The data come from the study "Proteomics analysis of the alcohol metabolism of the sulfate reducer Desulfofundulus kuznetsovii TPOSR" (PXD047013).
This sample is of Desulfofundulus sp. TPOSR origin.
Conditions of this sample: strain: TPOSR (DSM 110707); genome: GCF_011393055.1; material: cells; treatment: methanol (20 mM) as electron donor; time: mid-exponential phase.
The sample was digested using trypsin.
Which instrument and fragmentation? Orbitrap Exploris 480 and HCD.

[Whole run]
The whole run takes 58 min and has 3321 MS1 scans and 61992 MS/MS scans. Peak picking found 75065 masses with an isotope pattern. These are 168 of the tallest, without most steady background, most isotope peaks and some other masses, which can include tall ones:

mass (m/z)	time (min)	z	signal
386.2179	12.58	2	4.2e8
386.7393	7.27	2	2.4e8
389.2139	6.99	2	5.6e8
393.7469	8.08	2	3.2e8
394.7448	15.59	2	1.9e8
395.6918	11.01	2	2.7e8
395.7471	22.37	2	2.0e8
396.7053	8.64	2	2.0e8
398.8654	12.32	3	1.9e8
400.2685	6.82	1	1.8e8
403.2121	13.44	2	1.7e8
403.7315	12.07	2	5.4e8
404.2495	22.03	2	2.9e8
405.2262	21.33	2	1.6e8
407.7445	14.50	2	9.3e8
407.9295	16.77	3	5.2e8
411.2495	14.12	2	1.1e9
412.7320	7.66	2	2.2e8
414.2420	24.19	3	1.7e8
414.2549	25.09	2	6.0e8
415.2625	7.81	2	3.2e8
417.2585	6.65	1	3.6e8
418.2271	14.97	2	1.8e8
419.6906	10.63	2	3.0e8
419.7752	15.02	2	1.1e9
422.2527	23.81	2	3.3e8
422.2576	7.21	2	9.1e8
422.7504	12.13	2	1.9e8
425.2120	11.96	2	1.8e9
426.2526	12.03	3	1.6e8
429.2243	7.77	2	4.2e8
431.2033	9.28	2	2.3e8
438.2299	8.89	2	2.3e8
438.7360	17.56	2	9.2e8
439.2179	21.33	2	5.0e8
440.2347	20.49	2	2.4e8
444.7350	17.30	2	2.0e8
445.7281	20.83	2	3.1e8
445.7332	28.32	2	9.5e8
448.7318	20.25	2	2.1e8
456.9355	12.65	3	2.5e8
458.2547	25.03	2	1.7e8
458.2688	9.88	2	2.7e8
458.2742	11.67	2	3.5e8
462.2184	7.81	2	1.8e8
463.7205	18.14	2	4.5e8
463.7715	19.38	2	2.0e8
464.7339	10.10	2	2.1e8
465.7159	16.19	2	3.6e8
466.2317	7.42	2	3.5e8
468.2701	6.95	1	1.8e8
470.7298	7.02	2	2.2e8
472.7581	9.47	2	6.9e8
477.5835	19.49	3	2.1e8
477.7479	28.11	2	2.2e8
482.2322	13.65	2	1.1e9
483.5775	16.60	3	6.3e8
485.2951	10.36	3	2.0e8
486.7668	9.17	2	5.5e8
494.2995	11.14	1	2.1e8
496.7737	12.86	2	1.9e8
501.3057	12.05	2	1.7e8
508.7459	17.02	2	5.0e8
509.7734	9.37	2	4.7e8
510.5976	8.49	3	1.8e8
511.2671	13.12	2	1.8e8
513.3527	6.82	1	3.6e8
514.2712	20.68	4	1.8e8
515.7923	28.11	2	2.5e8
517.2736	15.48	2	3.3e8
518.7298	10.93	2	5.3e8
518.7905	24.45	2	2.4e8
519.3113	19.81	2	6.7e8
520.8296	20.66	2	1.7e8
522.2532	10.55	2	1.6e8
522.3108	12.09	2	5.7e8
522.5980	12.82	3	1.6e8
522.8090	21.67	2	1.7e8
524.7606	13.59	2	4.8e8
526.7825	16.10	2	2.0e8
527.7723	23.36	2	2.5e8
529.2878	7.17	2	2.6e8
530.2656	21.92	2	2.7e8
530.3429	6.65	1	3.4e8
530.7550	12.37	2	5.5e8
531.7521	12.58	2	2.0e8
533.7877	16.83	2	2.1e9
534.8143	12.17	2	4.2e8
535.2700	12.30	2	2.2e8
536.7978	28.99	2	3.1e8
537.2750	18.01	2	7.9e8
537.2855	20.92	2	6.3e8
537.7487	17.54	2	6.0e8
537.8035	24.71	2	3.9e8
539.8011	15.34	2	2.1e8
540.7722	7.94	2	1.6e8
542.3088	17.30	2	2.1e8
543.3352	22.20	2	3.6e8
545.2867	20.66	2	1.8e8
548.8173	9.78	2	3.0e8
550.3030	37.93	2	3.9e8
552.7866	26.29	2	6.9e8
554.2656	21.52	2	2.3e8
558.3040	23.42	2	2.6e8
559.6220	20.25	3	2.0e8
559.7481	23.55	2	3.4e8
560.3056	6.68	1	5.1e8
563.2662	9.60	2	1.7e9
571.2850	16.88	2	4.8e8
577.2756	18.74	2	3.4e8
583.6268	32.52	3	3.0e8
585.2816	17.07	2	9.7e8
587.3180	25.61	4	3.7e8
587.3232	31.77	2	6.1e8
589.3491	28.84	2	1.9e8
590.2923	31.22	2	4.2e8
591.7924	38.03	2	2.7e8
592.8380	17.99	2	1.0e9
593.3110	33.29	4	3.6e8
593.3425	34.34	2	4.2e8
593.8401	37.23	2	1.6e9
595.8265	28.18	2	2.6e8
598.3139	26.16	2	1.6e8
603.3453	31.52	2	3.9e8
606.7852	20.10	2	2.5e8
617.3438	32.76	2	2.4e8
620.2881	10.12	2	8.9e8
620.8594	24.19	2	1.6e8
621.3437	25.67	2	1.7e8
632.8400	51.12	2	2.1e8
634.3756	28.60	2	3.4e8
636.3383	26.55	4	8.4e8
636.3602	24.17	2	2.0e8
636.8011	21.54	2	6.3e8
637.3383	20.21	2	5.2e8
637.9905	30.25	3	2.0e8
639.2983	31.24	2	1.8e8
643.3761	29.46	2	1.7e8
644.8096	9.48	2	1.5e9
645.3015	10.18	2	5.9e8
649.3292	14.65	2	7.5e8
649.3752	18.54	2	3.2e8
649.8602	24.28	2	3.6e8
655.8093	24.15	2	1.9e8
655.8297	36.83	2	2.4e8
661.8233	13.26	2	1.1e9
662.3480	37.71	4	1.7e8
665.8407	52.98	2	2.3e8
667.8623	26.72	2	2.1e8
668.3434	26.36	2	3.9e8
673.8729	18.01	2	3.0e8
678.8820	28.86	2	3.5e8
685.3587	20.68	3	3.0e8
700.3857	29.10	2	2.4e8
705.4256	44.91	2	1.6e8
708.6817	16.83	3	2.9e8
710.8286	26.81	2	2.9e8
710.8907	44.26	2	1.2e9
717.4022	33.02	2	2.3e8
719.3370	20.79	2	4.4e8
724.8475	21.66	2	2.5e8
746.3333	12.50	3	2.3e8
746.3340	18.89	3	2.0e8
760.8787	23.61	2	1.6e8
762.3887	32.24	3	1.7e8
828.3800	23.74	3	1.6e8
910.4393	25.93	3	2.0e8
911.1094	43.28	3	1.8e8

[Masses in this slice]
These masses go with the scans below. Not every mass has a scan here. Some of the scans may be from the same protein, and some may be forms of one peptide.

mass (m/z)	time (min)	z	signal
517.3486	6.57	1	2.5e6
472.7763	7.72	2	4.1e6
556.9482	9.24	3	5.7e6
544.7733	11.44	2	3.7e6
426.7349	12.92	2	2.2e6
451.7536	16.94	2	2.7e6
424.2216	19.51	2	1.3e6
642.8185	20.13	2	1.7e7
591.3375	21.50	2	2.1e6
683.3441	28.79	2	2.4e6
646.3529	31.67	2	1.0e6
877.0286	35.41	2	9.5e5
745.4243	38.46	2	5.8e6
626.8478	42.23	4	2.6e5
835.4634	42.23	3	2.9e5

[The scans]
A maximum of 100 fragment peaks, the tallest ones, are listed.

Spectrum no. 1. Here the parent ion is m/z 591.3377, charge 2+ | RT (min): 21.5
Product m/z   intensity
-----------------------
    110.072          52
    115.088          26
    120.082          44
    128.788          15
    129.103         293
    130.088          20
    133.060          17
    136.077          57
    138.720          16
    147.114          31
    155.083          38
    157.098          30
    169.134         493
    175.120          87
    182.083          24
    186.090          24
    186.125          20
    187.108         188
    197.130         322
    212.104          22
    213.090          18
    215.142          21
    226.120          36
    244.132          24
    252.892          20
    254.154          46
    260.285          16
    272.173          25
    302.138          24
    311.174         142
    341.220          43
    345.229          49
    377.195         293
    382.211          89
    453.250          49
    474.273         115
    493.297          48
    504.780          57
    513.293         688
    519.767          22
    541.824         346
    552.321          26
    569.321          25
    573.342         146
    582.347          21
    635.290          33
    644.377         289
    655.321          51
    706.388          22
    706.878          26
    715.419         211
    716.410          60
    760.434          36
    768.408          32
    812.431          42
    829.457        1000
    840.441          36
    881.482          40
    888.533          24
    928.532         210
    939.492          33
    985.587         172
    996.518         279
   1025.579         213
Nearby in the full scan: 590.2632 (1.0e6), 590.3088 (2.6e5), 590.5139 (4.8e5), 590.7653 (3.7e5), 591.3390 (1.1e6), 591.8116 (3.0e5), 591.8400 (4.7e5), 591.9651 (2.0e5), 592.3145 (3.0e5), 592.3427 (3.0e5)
Peak assignments:
175.120  y1+ +R
345.229  y3+ +AV
474.273  y4+ +E
573.342  y5+ +V
644.377  y6+ +A
715.419  y7+ +A
829.457  y8+ +N
928.532  y9+ +V
1025.579  y10+ +P
513.293  y10++
157.098  b2+ +GV
254.154  b3+ +P
812.431  y8-NH3+
504.780  y10-NH3++
129.103  a2+
582.347  parent-H2O++
169.134  int(VP-CO)
186.090  int(NA)
197.130  int(VP)
311.174  int(PVN)
382.211  int(PVNA)
453.250  int(PVNAA)
552.321  int(PVNAAV)
Suggested sequence: GVPVNAAVEAVR
Confidence: firm
Close rivals: -
From: Maltodextrin phosphorylase (SAMN02745219_00188, A0A1M6AL29, Desulfofundulus thermosubterraneus)

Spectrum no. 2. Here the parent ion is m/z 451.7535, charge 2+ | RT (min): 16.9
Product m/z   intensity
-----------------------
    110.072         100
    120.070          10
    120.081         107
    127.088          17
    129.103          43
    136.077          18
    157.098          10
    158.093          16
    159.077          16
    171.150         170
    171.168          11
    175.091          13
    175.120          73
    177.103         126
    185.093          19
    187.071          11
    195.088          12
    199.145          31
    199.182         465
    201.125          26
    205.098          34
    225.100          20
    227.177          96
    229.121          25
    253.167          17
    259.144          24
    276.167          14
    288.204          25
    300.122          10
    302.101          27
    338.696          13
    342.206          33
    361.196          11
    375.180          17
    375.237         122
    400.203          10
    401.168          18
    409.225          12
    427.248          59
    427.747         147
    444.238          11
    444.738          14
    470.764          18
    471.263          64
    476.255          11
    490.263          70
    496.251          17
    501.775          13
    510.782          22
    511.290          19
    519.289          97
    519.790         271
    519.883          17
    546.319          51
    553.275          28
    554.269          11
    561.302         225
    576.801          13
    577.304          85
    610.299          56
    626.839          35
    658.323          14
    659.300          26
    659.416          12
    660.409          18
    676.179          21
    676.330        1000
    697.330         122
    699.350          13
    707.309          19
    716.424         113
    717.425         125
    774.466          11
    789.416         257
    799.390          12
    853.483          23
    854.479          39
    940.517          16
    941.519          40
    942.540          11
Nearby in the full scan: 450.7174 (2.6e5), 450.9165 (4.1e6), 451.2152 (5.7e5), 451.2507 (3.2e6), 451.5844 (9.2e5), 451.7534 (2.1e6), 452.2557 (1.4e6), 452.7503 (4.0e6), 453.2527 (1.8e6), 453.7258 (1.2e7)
Peak assignments:
175.120  y1+ +R
276.167  y2+ +T
375.237  y3+ +V
490.263  y4+ +D
561.302  y5+ +A
676.330  y6+ +D
789.416  y7+ +L
227.177  b2+ +LL
342.206  b3+ +D
158.093  y1-NH3+
259.144  y2-NH3+
658.323  y6-H2O+
659.300  y6-NH3+
199.182  a2+
159.077  int(DA-CO)
187.071  int(DA)
201.125  int(VT)
229.121  int(LD)
302.101  int(DAD)
401.168  int(DADV)
Suggested sequence: LLDADVTR
Confidence: firm
Close rivals: -
From: Maltodextrin phosphorylase (SAMN02745219_00188, A0A1M6AL29, Desulfofundulus thermosubterraneus)

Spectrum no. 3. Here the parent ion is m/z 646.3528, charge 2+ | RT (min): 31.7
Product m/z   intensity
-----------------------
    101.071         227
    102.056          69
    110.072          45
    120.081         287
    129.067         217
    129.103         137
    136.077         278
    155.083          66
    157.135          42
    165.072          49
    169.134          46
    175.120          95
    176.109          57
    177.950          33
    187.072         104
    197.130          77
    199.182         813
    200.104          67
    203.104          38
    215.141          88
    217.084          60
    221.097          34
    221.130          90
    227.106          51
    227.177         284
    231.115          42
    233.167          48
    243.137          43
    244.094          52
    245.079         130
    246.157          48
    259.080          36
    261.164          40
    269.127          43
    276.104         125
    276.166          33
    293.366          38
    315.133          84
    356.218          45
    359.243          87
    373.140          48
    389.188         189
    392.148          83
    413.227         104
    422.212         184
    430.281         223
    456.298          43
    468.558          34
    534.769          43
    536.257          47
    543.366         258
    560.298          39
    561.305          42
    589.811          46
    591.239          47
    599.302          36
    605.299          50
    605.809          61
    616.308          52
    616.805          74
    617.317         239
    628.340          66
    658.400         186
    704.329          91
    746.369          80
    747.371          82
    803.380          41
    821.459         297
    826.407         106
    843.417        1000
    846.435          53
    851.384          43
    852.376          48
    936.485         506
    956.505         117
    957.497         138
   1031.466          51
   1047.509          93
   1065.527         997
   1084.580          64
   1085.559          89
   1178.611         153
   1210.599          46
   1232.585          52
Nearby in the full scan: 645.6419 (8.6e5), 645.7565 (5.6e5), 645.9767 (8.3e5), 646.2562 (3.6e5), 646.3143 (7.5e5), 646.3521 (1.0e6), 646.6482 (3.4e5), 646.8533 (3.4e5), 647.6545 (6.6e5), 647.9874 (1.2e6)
Peak assignments:
175.120  y1+ +R
246.157  y2+ +A
359.243  y3+ +L
430.281  y4+ +A
543.366  y5+ +I
658.400  y6+ +D
821.459  y7+ +Y
936.485  y8+ +D
1065.527  y9+ +E
1178.611  y10+ +L
589.811  y10++
227.177  b2+ +LL
356.218  b3+ +E
1047.509  y9-H2O+
616.308  b5-H2O+
199.182  a2+
215.141  int(LE-CO)
217.084  int(ED-CO)
243.137  int(LE)
245.079  int(ED)
102.056  imm. E
136.077  imm. Y
Suggested sequence: LLEDYDIALAR
Confidence: firm
Close rivals: -
From: Maltodextrin phosphorylase (SAMN02745219_00188, A0A1M6AL29, Desulfofundulus thermosubterraneus)

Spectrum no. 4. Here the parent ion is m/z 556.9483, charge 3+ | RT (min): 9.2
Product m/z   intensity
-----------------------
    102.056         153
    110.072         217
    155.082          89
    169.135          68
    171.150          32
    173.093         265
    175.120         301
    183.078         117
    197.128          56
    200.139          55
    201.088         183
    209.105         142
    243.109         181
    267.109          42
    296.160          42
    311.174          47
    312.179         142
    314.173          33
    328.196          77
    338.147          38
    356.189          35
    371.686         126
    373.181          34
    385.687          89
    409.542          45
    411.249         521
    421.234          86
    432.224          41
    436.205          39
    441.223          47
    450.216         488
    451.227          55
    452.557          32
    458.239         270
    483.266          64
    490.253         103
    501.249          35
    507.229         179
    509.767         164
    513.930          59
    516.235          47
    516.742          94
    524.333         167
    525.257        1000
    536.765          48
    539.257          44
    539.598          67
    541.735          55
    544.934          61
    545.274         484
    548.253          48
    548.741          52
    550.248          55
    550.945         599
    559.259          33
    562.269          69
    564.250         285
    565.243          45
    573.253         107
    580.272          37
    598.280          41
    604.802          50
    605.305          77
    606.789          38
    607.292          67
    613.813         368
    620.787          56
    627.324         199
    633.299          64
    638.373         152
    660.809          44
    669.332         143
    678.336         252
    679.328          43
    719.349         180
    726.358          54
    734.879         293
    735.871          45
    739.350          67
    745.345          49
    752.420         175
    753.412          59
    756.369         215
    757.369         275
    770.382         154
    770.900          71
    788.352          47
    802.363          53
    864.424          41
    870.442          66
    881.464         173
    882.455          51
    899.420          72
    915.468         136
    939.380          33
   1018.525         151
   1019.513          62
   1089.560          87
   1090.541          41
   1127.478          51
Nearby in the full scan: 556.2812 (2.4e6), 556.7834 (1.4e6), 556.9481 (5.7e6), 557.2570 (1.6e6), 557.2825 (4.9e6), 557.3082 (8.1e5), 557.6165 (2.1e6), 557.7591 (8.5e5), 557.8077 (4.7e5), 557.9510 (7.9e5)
Peak assignments:
175.120  y1+ +R
312.179  y2+ +H
411.249  y3+ +V
524.333  y4+ +I
638.373  y5+ +N
752.420  y6+ +N
881.464  y7+ +E
1018.525  y8+ +H
509.767  y8++
1089.560  y9+ +A
613.813  y10++ +H
678.336  y11++ +E
452.557  y11+++
734.879  y12++ +L
490.253  y12+++
513.930  y13+++ +A
201.088  b2+ +EA
314.173  b3+ +L
580.272  b5+ +EH
516.235  b9++
573.253  b10++ +N
679.328  b12++ +IV
501.249  y8-NH3++
536.765  y9-NH3++
604.802  y10-H2O++
605.305  y10-NH3++
669.332  y11-H2O++
726.358  y12-NH3++
183.078  b2-H2O+
296.160  b3-H2O+
562.269  b5-H2O+
633.299  b6-H2O+
385.687  b7-H2O++
507.229  b9-H2O++
564.250  b10-H2O++
620.787  b11-H2O++
739.350  b13-NH3++
102.056  a1+
173.093  a2+
550.945  parent-H2O+++
209.105  int(HA)
267.109  int(EH)
338.147  int(EHA)
110.072  imm. H
Suggested sequence: EALEHAHENNIVHR
Confidence: firm
Close rivals: -
From: non-specific serine/threonine protein kinase (pknB, A0A6N7IVQ8, Desulfofundulus thermobenzoicus)

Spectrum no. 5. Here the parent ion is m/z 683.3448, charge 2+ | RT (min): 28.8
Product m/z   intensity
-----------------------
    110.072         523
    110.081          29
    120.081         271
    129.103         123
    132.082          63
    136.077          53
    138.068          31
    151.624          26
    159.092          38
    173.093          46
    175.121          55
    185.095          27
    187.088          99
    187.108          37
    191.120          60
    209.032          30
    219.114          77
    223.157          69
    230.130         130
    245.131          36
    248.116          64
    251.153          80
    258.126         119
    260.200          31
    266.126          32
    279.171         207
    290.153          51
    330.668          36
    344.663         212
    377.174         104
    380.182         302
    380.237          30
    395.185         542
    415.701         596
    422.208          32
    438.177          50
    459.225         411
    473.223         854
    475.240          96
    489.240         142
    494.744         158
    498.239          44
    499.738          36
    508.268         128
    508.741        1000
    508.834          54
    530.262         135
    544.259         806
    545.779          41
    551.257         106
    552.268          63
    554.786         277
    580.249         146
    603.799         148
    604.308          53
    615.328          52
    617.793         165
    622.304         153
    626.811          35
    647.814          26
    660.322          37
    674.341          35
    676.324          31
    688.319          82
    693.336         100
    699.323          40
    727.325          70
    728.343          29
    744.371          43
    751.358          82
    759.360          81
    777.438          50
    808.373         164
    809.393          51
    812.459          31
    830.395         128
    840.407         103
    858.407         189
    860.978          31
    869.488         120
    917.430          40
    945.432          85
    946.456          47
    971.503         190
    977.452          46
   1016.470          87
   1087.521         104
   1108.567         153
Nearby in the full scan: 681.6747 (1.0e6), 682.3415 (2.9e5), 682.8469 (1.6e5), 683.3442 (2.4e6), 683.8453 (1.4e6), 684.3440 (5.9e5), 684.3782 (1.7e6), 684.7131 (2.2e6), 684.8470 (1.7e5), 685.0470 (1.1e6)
Peak assignments:
279.171  y2+ +FL
615.328  y6+
744.371  y7+ +E
858.407  y8+ +N
971.503  y9+ +I
1108.567  y10+ +H
554.786  y10++
647.814  y11++ +W
258.126  b2+ +AW
395.185  b3+ +H
508.268  b4+ +I
622.304  b5+ +N
751.358  b6+ +E
808.373  b7+ +G
945.432  b8+ +H
473.223  b8++
1016.470  b9+ +A
508.741  b9++
1087.521  b10+ +A
544.259  b10++
617.793  b11++ +F
840.407  y8-H2O+
545.779  y10-H2O++
377.174  b3-H2O+
604.308  b5-H2O+
499.738  b9-H2O++
230.130  a2+
674.341  parent-H2O++
191.120  int(AF-CO)
219.114  int(AF)
223.157  int(HI-CO)
251.153  int(HI)
266.126  int(GHA)
290.153  int(AAF)
438.177  int(NEGH)
110.072  imm. H
120.081  imm. F
159.092  imm. W
Suggested sequence: AWHINEGHAAFL
Confidence: firm
Close rivals: -
From: Maltodextrin phosphorylase (SAMN02745219_00188, A0A1M6AL29, Desulfofundulus thermosubterraneus)

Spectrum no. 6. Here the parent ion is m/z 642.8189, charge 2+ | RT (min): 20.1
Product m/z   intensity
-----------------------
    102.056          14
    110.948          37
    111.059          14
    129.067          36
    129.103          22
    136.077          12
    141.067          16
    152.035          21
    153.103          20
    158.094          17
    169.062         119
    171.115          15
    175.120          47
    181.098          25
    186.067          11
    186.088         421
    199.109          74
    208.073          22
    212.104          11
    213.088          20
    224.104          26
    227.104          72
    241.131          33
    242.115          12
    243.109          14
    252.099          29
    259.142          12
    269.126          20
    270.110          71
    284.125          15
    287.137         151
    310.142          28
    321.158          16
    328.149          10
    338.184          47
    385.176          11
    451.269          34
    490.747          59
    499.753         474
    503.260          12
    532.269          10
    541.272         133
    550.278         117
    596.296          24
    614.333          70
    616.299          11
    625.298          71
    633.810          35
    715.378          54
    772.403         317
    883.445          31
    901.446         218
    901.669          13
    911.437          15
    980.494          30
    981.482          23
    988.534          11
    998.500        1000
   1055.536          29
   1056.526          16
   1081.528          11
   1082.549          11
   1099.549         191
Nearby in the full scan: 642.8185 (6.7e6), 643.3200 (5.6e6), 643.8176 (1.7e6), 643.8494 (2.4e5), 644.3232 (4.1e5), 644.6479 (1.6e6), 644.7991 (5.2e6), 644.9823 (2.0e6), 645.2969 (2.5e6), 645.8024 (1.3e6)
Peak assignments:
175.120  y1+ +R
338.184  y2+ +Y
451.269  y3+ +L
614.333  y4+ +Y
715.378  y5+ +T
772.403  y6+ +G
901.446  y7+ +E
998.500  y8+ +P
499.753  y8++
1099.549  y9+ +T
550.278  y9++
186.088  b2+ +GQ
287.137  b3+ +T
321.158  y2-NH3+
980.494  y8-H2O+
490.747  y8-H2O++
1081.528  y9-H2O+
541.272  y9-H2O++
169.062  b2-NH3+
269.126  b3-H2O+
270.110  b3-NH3+
158.094  a2+
259.142  a3+
633.810  parent-H2O++
171.115  int(TP-CO)
181.098  int(TP-H2O)
199.109  int(TP)
227.104  int(PE)
284.125  int(PEG)
385.176  int(TPEG)
102.056  imm. E
136.077  imm. Y
Suggested sequence: GQTPEGTYLYR
Confidence: firm
Close rivals: -
From: Maltodextrin phosphorylase (SAMN02745219_00188, A0A1M6AL29, Desulfofundulus thermosubterraneus)

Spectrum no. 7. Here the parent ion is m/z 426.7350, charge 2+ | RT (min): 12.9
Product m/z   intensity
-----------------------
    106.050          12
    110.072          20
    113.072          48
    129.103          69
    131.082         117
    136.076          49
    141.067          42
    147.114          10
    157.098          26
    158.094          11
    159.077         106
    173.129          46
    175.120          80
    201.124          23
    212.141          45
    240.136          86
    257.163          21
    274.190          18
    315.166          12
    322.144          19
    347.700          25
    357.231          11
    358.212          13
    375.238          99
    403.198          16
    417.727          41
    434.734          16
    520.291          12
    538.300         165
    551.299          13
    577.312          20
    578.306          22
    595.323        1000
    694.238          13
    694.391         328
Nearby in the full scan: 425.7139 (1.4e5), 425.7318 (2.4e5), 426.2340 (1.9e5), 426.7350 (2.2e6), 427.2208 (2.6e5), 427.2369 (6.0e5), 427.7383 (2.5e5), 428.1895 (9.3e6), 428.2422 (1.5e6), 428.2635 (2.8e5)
Peak assignments:
175.120  y1+ +R
274.190  y2+ +V
375.238  y3+ +T
538.300  y4+ +Y
595.323  y5+ +G
694.391  y6+ +V
347.700  y6++
159.077  b2+ +GT
315.166  b4+ +VG
158.094  y1-NH3+
257.163  y2-NH3+
357.231  y3-H2O+
358.212  y3-NH3+
520.291  y4-H2O+
577.312  y5-H2O+
141.067  b2-H2O+
240.136  b3-H2O+
131.082  a2+
417.727  parent-H2O++
129.103  int(VG-CO)
157.098  int(VG)
173.129  int(TV-CO)
201.124  int(TV)
322.144  int(GYT)
136.076  imm. Y
Suggested sequence: GTVGYTVR
Confidence: firm
Close rivals: -
From: Maltodextrin phosphorylase (SAMN02745219_00188, A0A1M6AL29, Desulfofundulus thermosubterraneus)

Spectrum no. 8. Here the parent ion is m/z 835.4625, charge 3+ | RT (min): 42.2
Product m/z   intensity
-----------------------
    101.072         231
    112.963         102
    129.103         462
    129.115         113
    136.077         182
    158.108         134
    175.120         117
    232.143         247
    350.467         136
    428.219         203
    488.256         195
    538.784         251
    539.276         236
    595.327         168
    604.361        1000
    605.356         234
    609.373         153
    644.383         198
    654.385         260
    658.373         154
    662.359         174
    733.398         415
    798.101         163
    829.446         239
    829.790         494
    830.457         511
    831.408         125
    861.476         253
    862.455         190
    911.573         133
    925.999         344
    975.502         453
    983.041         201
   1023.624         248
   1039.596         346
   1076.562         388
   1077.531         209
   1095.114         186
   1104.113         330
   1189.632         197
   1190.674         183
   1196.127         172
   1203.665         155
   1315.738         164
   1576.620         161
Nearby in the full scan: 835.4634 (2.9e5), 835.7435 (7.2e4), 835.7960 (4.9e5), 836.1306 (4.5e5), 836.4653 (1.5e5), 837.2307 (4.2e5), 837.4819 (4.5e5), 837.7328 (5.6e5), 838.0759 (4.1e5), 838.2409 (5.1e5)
Peak assignments:
175.120  y1+ +R
232.143  y2+ +G
604.361  y5+ +PFK
733.398  y6+ +E
861.476  y7+ +Q
975.502  y8+ +N
488.256  y8++
1076.562  y9+ +T
538.784  y9++
1189.632  y10+ +L
595.327  y10++
925.999  y15++
1196.127  y20++
428.219  b4+
654.385  b6+ +LI
1023.624  b9+ +KQI
1315.738  b11+ +YE
658.373  b11++
829.446  parent-H2O+++
829.790  parent-NH3+++
101.072  imm. Q
129.115  imm. R
136.077  imm. Y
Suggested sequence: LGQELIKQIYELTNQEPFKGR
Confidence: firm
Close rivals: -
From: Maltodextrin phosphorylase (SAMN02745219_00188, A0A1M6AL29, Desulfofundulus thermosubterraneus)

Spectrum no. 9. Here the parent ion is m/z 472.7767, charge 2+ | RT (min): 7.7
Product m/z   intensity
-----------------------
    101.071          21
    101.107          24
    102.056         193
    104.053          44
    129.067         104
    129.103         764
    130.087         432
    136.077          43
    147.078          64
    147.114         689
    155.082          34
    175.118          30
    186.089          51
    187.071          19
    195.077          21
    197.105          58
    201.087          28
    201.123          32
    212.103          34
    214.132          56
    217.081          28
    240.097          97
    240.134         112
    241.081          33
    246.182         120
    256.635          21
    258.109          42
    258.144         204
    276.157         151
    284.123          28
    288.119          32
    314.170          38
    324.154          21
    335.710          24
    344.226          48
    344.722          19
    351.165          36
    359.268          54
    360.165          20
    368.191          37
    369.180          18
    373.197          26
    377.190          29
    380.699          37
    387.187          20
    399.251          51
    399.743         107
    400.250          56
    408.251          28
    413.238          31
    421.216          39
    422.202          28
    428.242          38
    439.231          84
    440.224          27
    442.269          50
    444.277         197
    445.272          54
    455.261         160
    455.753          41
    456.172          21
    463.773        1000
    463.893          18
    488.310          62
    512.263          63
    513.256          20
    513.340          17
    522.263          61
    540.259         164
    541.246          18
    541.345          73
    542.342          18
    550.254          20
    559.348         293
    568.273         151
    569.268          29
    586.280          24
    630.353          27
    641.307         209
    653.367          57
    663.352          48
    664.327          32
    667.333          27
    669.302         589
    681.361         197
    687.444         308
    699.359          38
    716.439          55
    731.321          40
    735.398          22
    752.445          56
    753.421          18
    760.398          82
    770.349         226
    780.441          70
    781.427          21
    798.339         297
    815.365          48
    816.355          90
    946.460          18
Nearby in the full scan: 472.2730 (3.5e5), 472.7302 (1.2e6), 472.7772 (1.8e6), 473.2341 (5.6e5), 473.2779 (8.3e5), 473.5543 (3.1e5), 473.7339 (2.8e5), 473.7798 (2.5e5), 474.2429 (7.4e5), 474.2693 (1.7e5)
Peak assignments:
147.114  y1+ +K
246.182  y2+ +V
359.268  y3+ +L
488.310  y4+ +E
559.348  y5+ +A
687.444  y6+ +K
344.226  y6++
408.251  y7++ +Q
258.109  b2+ +EQ
586.280  b5+ +KAE
129.103  y1-H2O+
130.087  y1-NH3+
335.710  y6-NH3++
399.251  y7-H2O++
399.743  y7-NH3++
240.097  b2-H2O+
241.081  b2-NH3+
368.191  b3-H2O+
369.180  b3-NH3+
439.231  b4-H2O+
568.273  b5-H2O+
569.268  b5-NH3+
681.361  b6-H2O+
102.056  a1+
463.773  parent-H2O++
201.087  int(AE)
314.170  int(AEL)
413.238  int(AELV)
442.269  int(KAEL)
101.071  imm. Q
101.107  imm. K
Suggested sequence: EQKAELVK
Confidence: firm
Close rivals: -
From: Tautomerase (SAMN02745219_03118, A0A1M6LE45, Desulfofundulus thermosubterraneus)

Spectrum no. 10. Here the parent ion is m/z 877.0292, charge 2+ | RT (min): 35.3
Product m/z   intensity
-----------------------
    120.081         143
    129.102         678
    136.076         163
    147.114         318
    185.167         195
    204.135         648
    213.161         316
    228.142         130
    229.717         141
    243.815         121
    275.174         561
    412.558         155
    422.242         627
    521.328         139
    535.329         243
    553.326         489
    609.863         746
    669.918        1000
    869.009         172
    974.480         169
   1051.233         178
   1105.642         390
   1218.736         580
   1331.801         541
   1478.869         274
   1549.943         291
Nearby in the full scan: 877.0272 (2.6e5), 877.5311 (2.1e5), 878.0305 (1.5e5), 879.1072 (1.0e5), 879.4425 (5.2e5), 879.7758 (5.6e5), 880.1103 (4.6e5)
Peak assignments:
147.114  y1+ +K
204.135  y2+ +G
275.174  y3+ +A
422.242  y4+ +F
535.329  y5+ +I
669.918  y12++
213.161  b2+ +LV
1105.642  b10+
553.326  b10++
1218.736  b11+ +I
609.863  b11++
1331.801  b12+ +I
1478.869  b13+ +F
129.102  y1-H2O+
185.167  a2+
120.081  imm. F
Suggested sequence: LVSDPVRPIQIIFAGK
Confidence: firm
Close rivals: -
From: Maltodextrin phosphorylase (SAMN02745219_00188, A0A1M6AL29, Desulfofundulus thermosubterraneus)

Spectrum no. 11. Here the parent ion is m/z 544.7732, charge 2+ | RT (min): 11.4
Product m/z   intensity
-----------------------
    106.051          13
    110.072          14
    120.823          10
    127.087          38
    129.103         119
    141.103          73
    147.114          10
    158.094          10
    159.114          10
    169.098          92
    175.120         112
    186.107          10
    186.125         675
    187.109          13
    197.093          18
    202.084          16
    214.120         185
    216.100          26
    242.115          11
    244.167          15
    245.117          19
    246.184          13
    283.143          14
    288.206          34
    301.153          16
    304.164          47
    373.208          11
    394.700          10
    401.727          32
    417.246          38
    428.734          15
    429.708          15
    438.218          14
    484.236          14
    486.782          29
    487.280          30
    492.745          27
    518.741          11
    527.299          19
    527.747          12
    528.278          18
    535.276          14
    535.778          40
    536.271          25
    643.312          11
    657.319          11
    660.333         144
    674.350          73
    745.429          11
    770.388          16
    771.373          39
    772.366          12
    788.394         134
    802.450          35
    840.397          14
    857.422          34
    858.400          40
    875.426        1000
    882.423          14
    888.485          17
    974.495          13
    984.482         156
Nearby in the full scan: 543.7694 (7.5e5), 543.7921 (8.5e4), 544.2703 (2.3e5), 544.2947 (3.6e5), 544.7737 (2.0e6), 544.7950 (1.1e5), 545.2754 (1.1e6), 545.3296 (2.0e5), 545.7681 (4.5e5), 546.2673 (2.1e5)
Peak assignments:
175.120  y1+ +R
304.164  y2+ +E
417.246  y3+ +L
660.333  y5+ +DQ
788.394  y6+ +Q
394.700  y6++
875.426  y7+ +S
438.218  y7++
974.495  y8+ +V
214.120  b2+ +NV
301.153  b3+ +S
158.094  y1-NH3+
527.299  y4-H2O+
528.278  y4-NH3+
643.312  y5-NH3+
770.388  y6-H2O+
771.373  y6-NH3+
857.422  y7-H2O+
858.400  y7-NH3+
429.708  y7-NH3++
197.093  b2-NH3+
283.143  b3-H2O+
186.125  a2+
159.114  int(VS-CO)
169.098  int(VS-H2O)
187.109  int(VS)
216.100  int(SQ)
Suggested sequence: NVSQDQLER
Confidence: firm
Close rivals: -
From: Maltodextrin phosphorylase (SAMN02745219_00188, A0A1M6AL29, Desulfofundulus thermosubterraneus)

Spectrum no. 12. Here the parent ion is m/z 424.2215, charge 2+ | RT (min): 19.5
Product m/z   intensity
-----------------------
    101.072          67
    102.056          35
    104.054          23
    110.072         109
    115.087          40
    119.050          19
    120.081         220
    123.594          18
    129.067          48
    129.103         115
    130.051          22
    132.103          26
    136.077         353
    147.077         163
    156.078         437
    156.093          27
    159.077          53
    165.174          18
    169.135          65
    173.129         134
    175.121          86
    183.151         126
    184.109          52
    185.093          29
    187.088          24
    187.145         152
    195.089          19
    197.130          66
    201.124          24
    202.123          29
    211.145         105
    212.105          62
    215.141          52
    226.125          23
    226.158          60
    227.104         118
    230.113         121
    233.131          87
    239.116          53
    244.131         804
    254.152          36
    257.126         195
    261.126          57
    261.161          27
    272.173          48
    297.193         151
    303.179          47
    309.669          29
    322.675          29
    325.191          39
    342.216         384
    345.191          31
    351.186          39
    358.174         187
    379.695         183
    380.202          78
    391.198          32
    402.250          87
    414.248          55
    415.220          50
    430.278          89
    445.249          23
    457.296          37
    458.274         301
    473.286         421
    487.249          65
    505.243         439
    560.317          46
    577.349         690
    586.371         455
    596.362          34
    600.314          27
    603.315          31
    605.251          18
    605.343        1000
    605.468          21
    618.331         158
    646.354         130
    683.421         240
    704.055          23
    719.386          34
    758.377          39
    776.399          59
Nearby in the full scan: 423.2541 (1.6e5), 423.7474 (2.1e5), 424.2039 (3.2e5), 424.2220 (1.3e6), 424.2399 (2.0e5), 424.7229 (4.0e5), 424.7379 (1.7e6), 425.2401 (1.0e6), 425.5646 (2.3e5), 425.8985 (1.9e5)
Peak assignments:
156.078  y1+ +H
257.126  y2+ +T
358.174  y3+ +T
505.243  y4+ +F
618.331  y5+ +L
309.669  y5++
776.399  y7+ +GT
129.067  b2+ +AG
230.113  b3+ +T
239.116  y2-H2O+
600.314  y5-H2O+
351.186  y6-H2O++
379.695  y7-H2O++
212.105  b3-H2O+
325.191  b4-H2O+
101.072  a2+
202.123  a3+
415.220  parent-H2O++
110.072  imm. H
120.081  imm. F
Suggested sequence: AGTLFTTH
Confidence: good
Close rivals: AGTIFTTH, speculative
From: Maltodextrin phosphorylase (SAMN02745219_00188, A0A1M6AL29, Desulfofundulus thermosubterraneus)

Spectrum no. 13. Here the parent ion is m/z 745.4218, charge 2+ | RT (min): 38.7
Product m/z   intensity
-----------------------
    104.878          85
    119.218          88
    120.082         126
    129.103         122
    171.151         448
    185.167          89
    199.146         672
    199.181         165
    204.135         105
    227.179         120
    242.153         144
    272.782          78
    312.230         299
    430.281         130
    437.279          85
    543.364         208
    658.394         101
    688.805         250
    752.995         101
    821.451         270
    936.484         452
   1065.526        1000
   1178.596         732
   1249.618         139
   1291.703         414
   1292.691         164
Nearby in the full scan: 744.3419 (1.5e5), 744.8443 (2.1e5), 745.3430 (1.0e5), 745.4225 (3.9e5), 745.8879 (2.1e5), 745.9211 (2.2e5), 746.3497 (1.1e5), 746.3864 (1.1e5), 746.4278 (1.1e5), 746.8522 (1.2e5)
Compared with scan 3, the neutral mass is about 198.14 Da heavier. Recurring here: scan 3's y4+, y5+, y6+, y7+, y8+ and y9+.
Peak assignments:
430.281  y4+
543.364  y5+ +I
658.394  y6+ +D
821.451  y7+ +Y
936.484  y8+ +D
1065.526  y9+ +E
1291.703  y11+ +LL
199.146  b2+ +VV
312.230  b3+ +L
171.151  a2+
199.181  int(LL-CO)
227.179  int(LL)
Suggested sequence: VVLLEDYDIALAR
Confidence: firm
Close rivals: -
From: Maltodextrin phosphorylase (SAMN02745219_00188, A0A1M6AL29, Desulfofundulus thermosubterraneus)

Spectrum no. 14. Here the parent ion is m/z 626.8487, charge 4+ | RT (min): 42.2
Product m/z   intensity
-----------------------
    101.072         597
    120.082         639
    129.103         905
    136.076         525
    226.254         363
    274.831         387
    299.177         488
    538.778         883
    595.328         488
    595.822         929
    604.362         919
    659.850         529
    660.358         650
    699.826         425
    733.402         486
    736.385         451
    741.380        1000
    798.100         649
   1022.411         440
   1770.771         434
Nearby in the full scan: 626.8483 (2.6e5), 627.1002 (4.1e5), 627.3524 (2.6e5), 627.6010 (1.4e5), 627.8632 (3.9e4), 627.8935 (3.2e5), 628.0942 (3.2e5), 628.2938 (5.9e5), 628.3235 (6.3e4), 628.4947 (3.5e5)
Same neutral mass as scan 8, at another charge and at about the same time. The peaks in common include scan 8's y5+, y6+, y9++ and y10++.
Peak assignments:
604.362  y5+
733.402  y6+ +E
538.778  y9++ +TNQ
595.328  y10++ +L
659.850  y11++ +E
741.380  y12++ +Y
299.177  b3+ +LGQ
101.072  imm. Q
120.082  imm. F
136.076  imm. Y
660.358  y11++ isotope
Suggested sequence: LGQELIKQIYELTNQEPFKGR
Confidence: good
Close rivals: -
From: Maltodextrin phosphorylase (SAMN02745219_00188, A0A1M6AL29, Desulfofundulus thermosubterraneus)

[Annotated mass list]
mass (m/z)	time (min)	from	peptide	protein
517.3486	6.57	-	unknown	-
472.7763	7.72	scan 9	EQKAELVK	Tautomerase (A0A1M6LE45)
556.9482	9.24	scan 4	EALEHAHENNIVHR	pknB
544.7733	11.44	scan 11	NVSQDQLER	Maltodextrin phosphorylase (A0A1M6AL29)
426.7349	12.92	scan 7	GTVGYTVR	Maltodextrin phosphorylase (A0A1M6AL29)
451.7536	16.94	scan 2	LLDADVTR	Maltodextrin phosphorylase (A0A1M6AL29)
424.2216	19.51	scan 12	AGTLFTTH	Maltodextrin phosphorylase (A0A1M6AL29)
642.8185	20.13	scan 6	GQTPEGTYLYR	Maltodextrin phosphorylase (A0A1M6AL29)
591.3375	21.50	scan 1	GVPVNAAVEAVR	Maltodextrin phosphorylase (A0A1M6AL29)
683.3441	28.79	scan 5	AWHINEGHAAFL	Maltodextrin phosphorylase (A0A1M6AL29)
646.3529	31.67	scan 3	LLEDYDIALAR	Maltodextrin phosphorylase (A0A1M6AL29)
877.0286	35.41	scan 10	LVSDPVRPIQIIFAGK	Maltodextrin phosphorylase (A0A1M6AL29)
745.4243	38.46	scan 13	VVLLEDYDIALAR	Maltodextrin phosphorylase (A0A1M6AL29)
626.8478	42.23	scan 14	LGQELIKQIYELTNQEPFKGR	Maltodextrin phosphorylase (A0A1M6AL29)
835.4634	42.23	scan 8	LGQELIKQIYELTNQEPFKGR	Maltodextrin phosphorylase (A0A1M6AL29)

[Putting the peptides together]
- Scans 1, 2, 3, 5, 6, 7, 8, 10, 11, 12, 13 and 14: 11 peptides of Maltodextrin phosphorylase (SAMN02745219_00188, A0A1M6AL29, Desulfofundulus thermosubterraneus). These scans cover residues 60-68, 220-227, 271-282, 294-313, 522-537, 544-577, 819-829 and 837-844 of its 867 residues.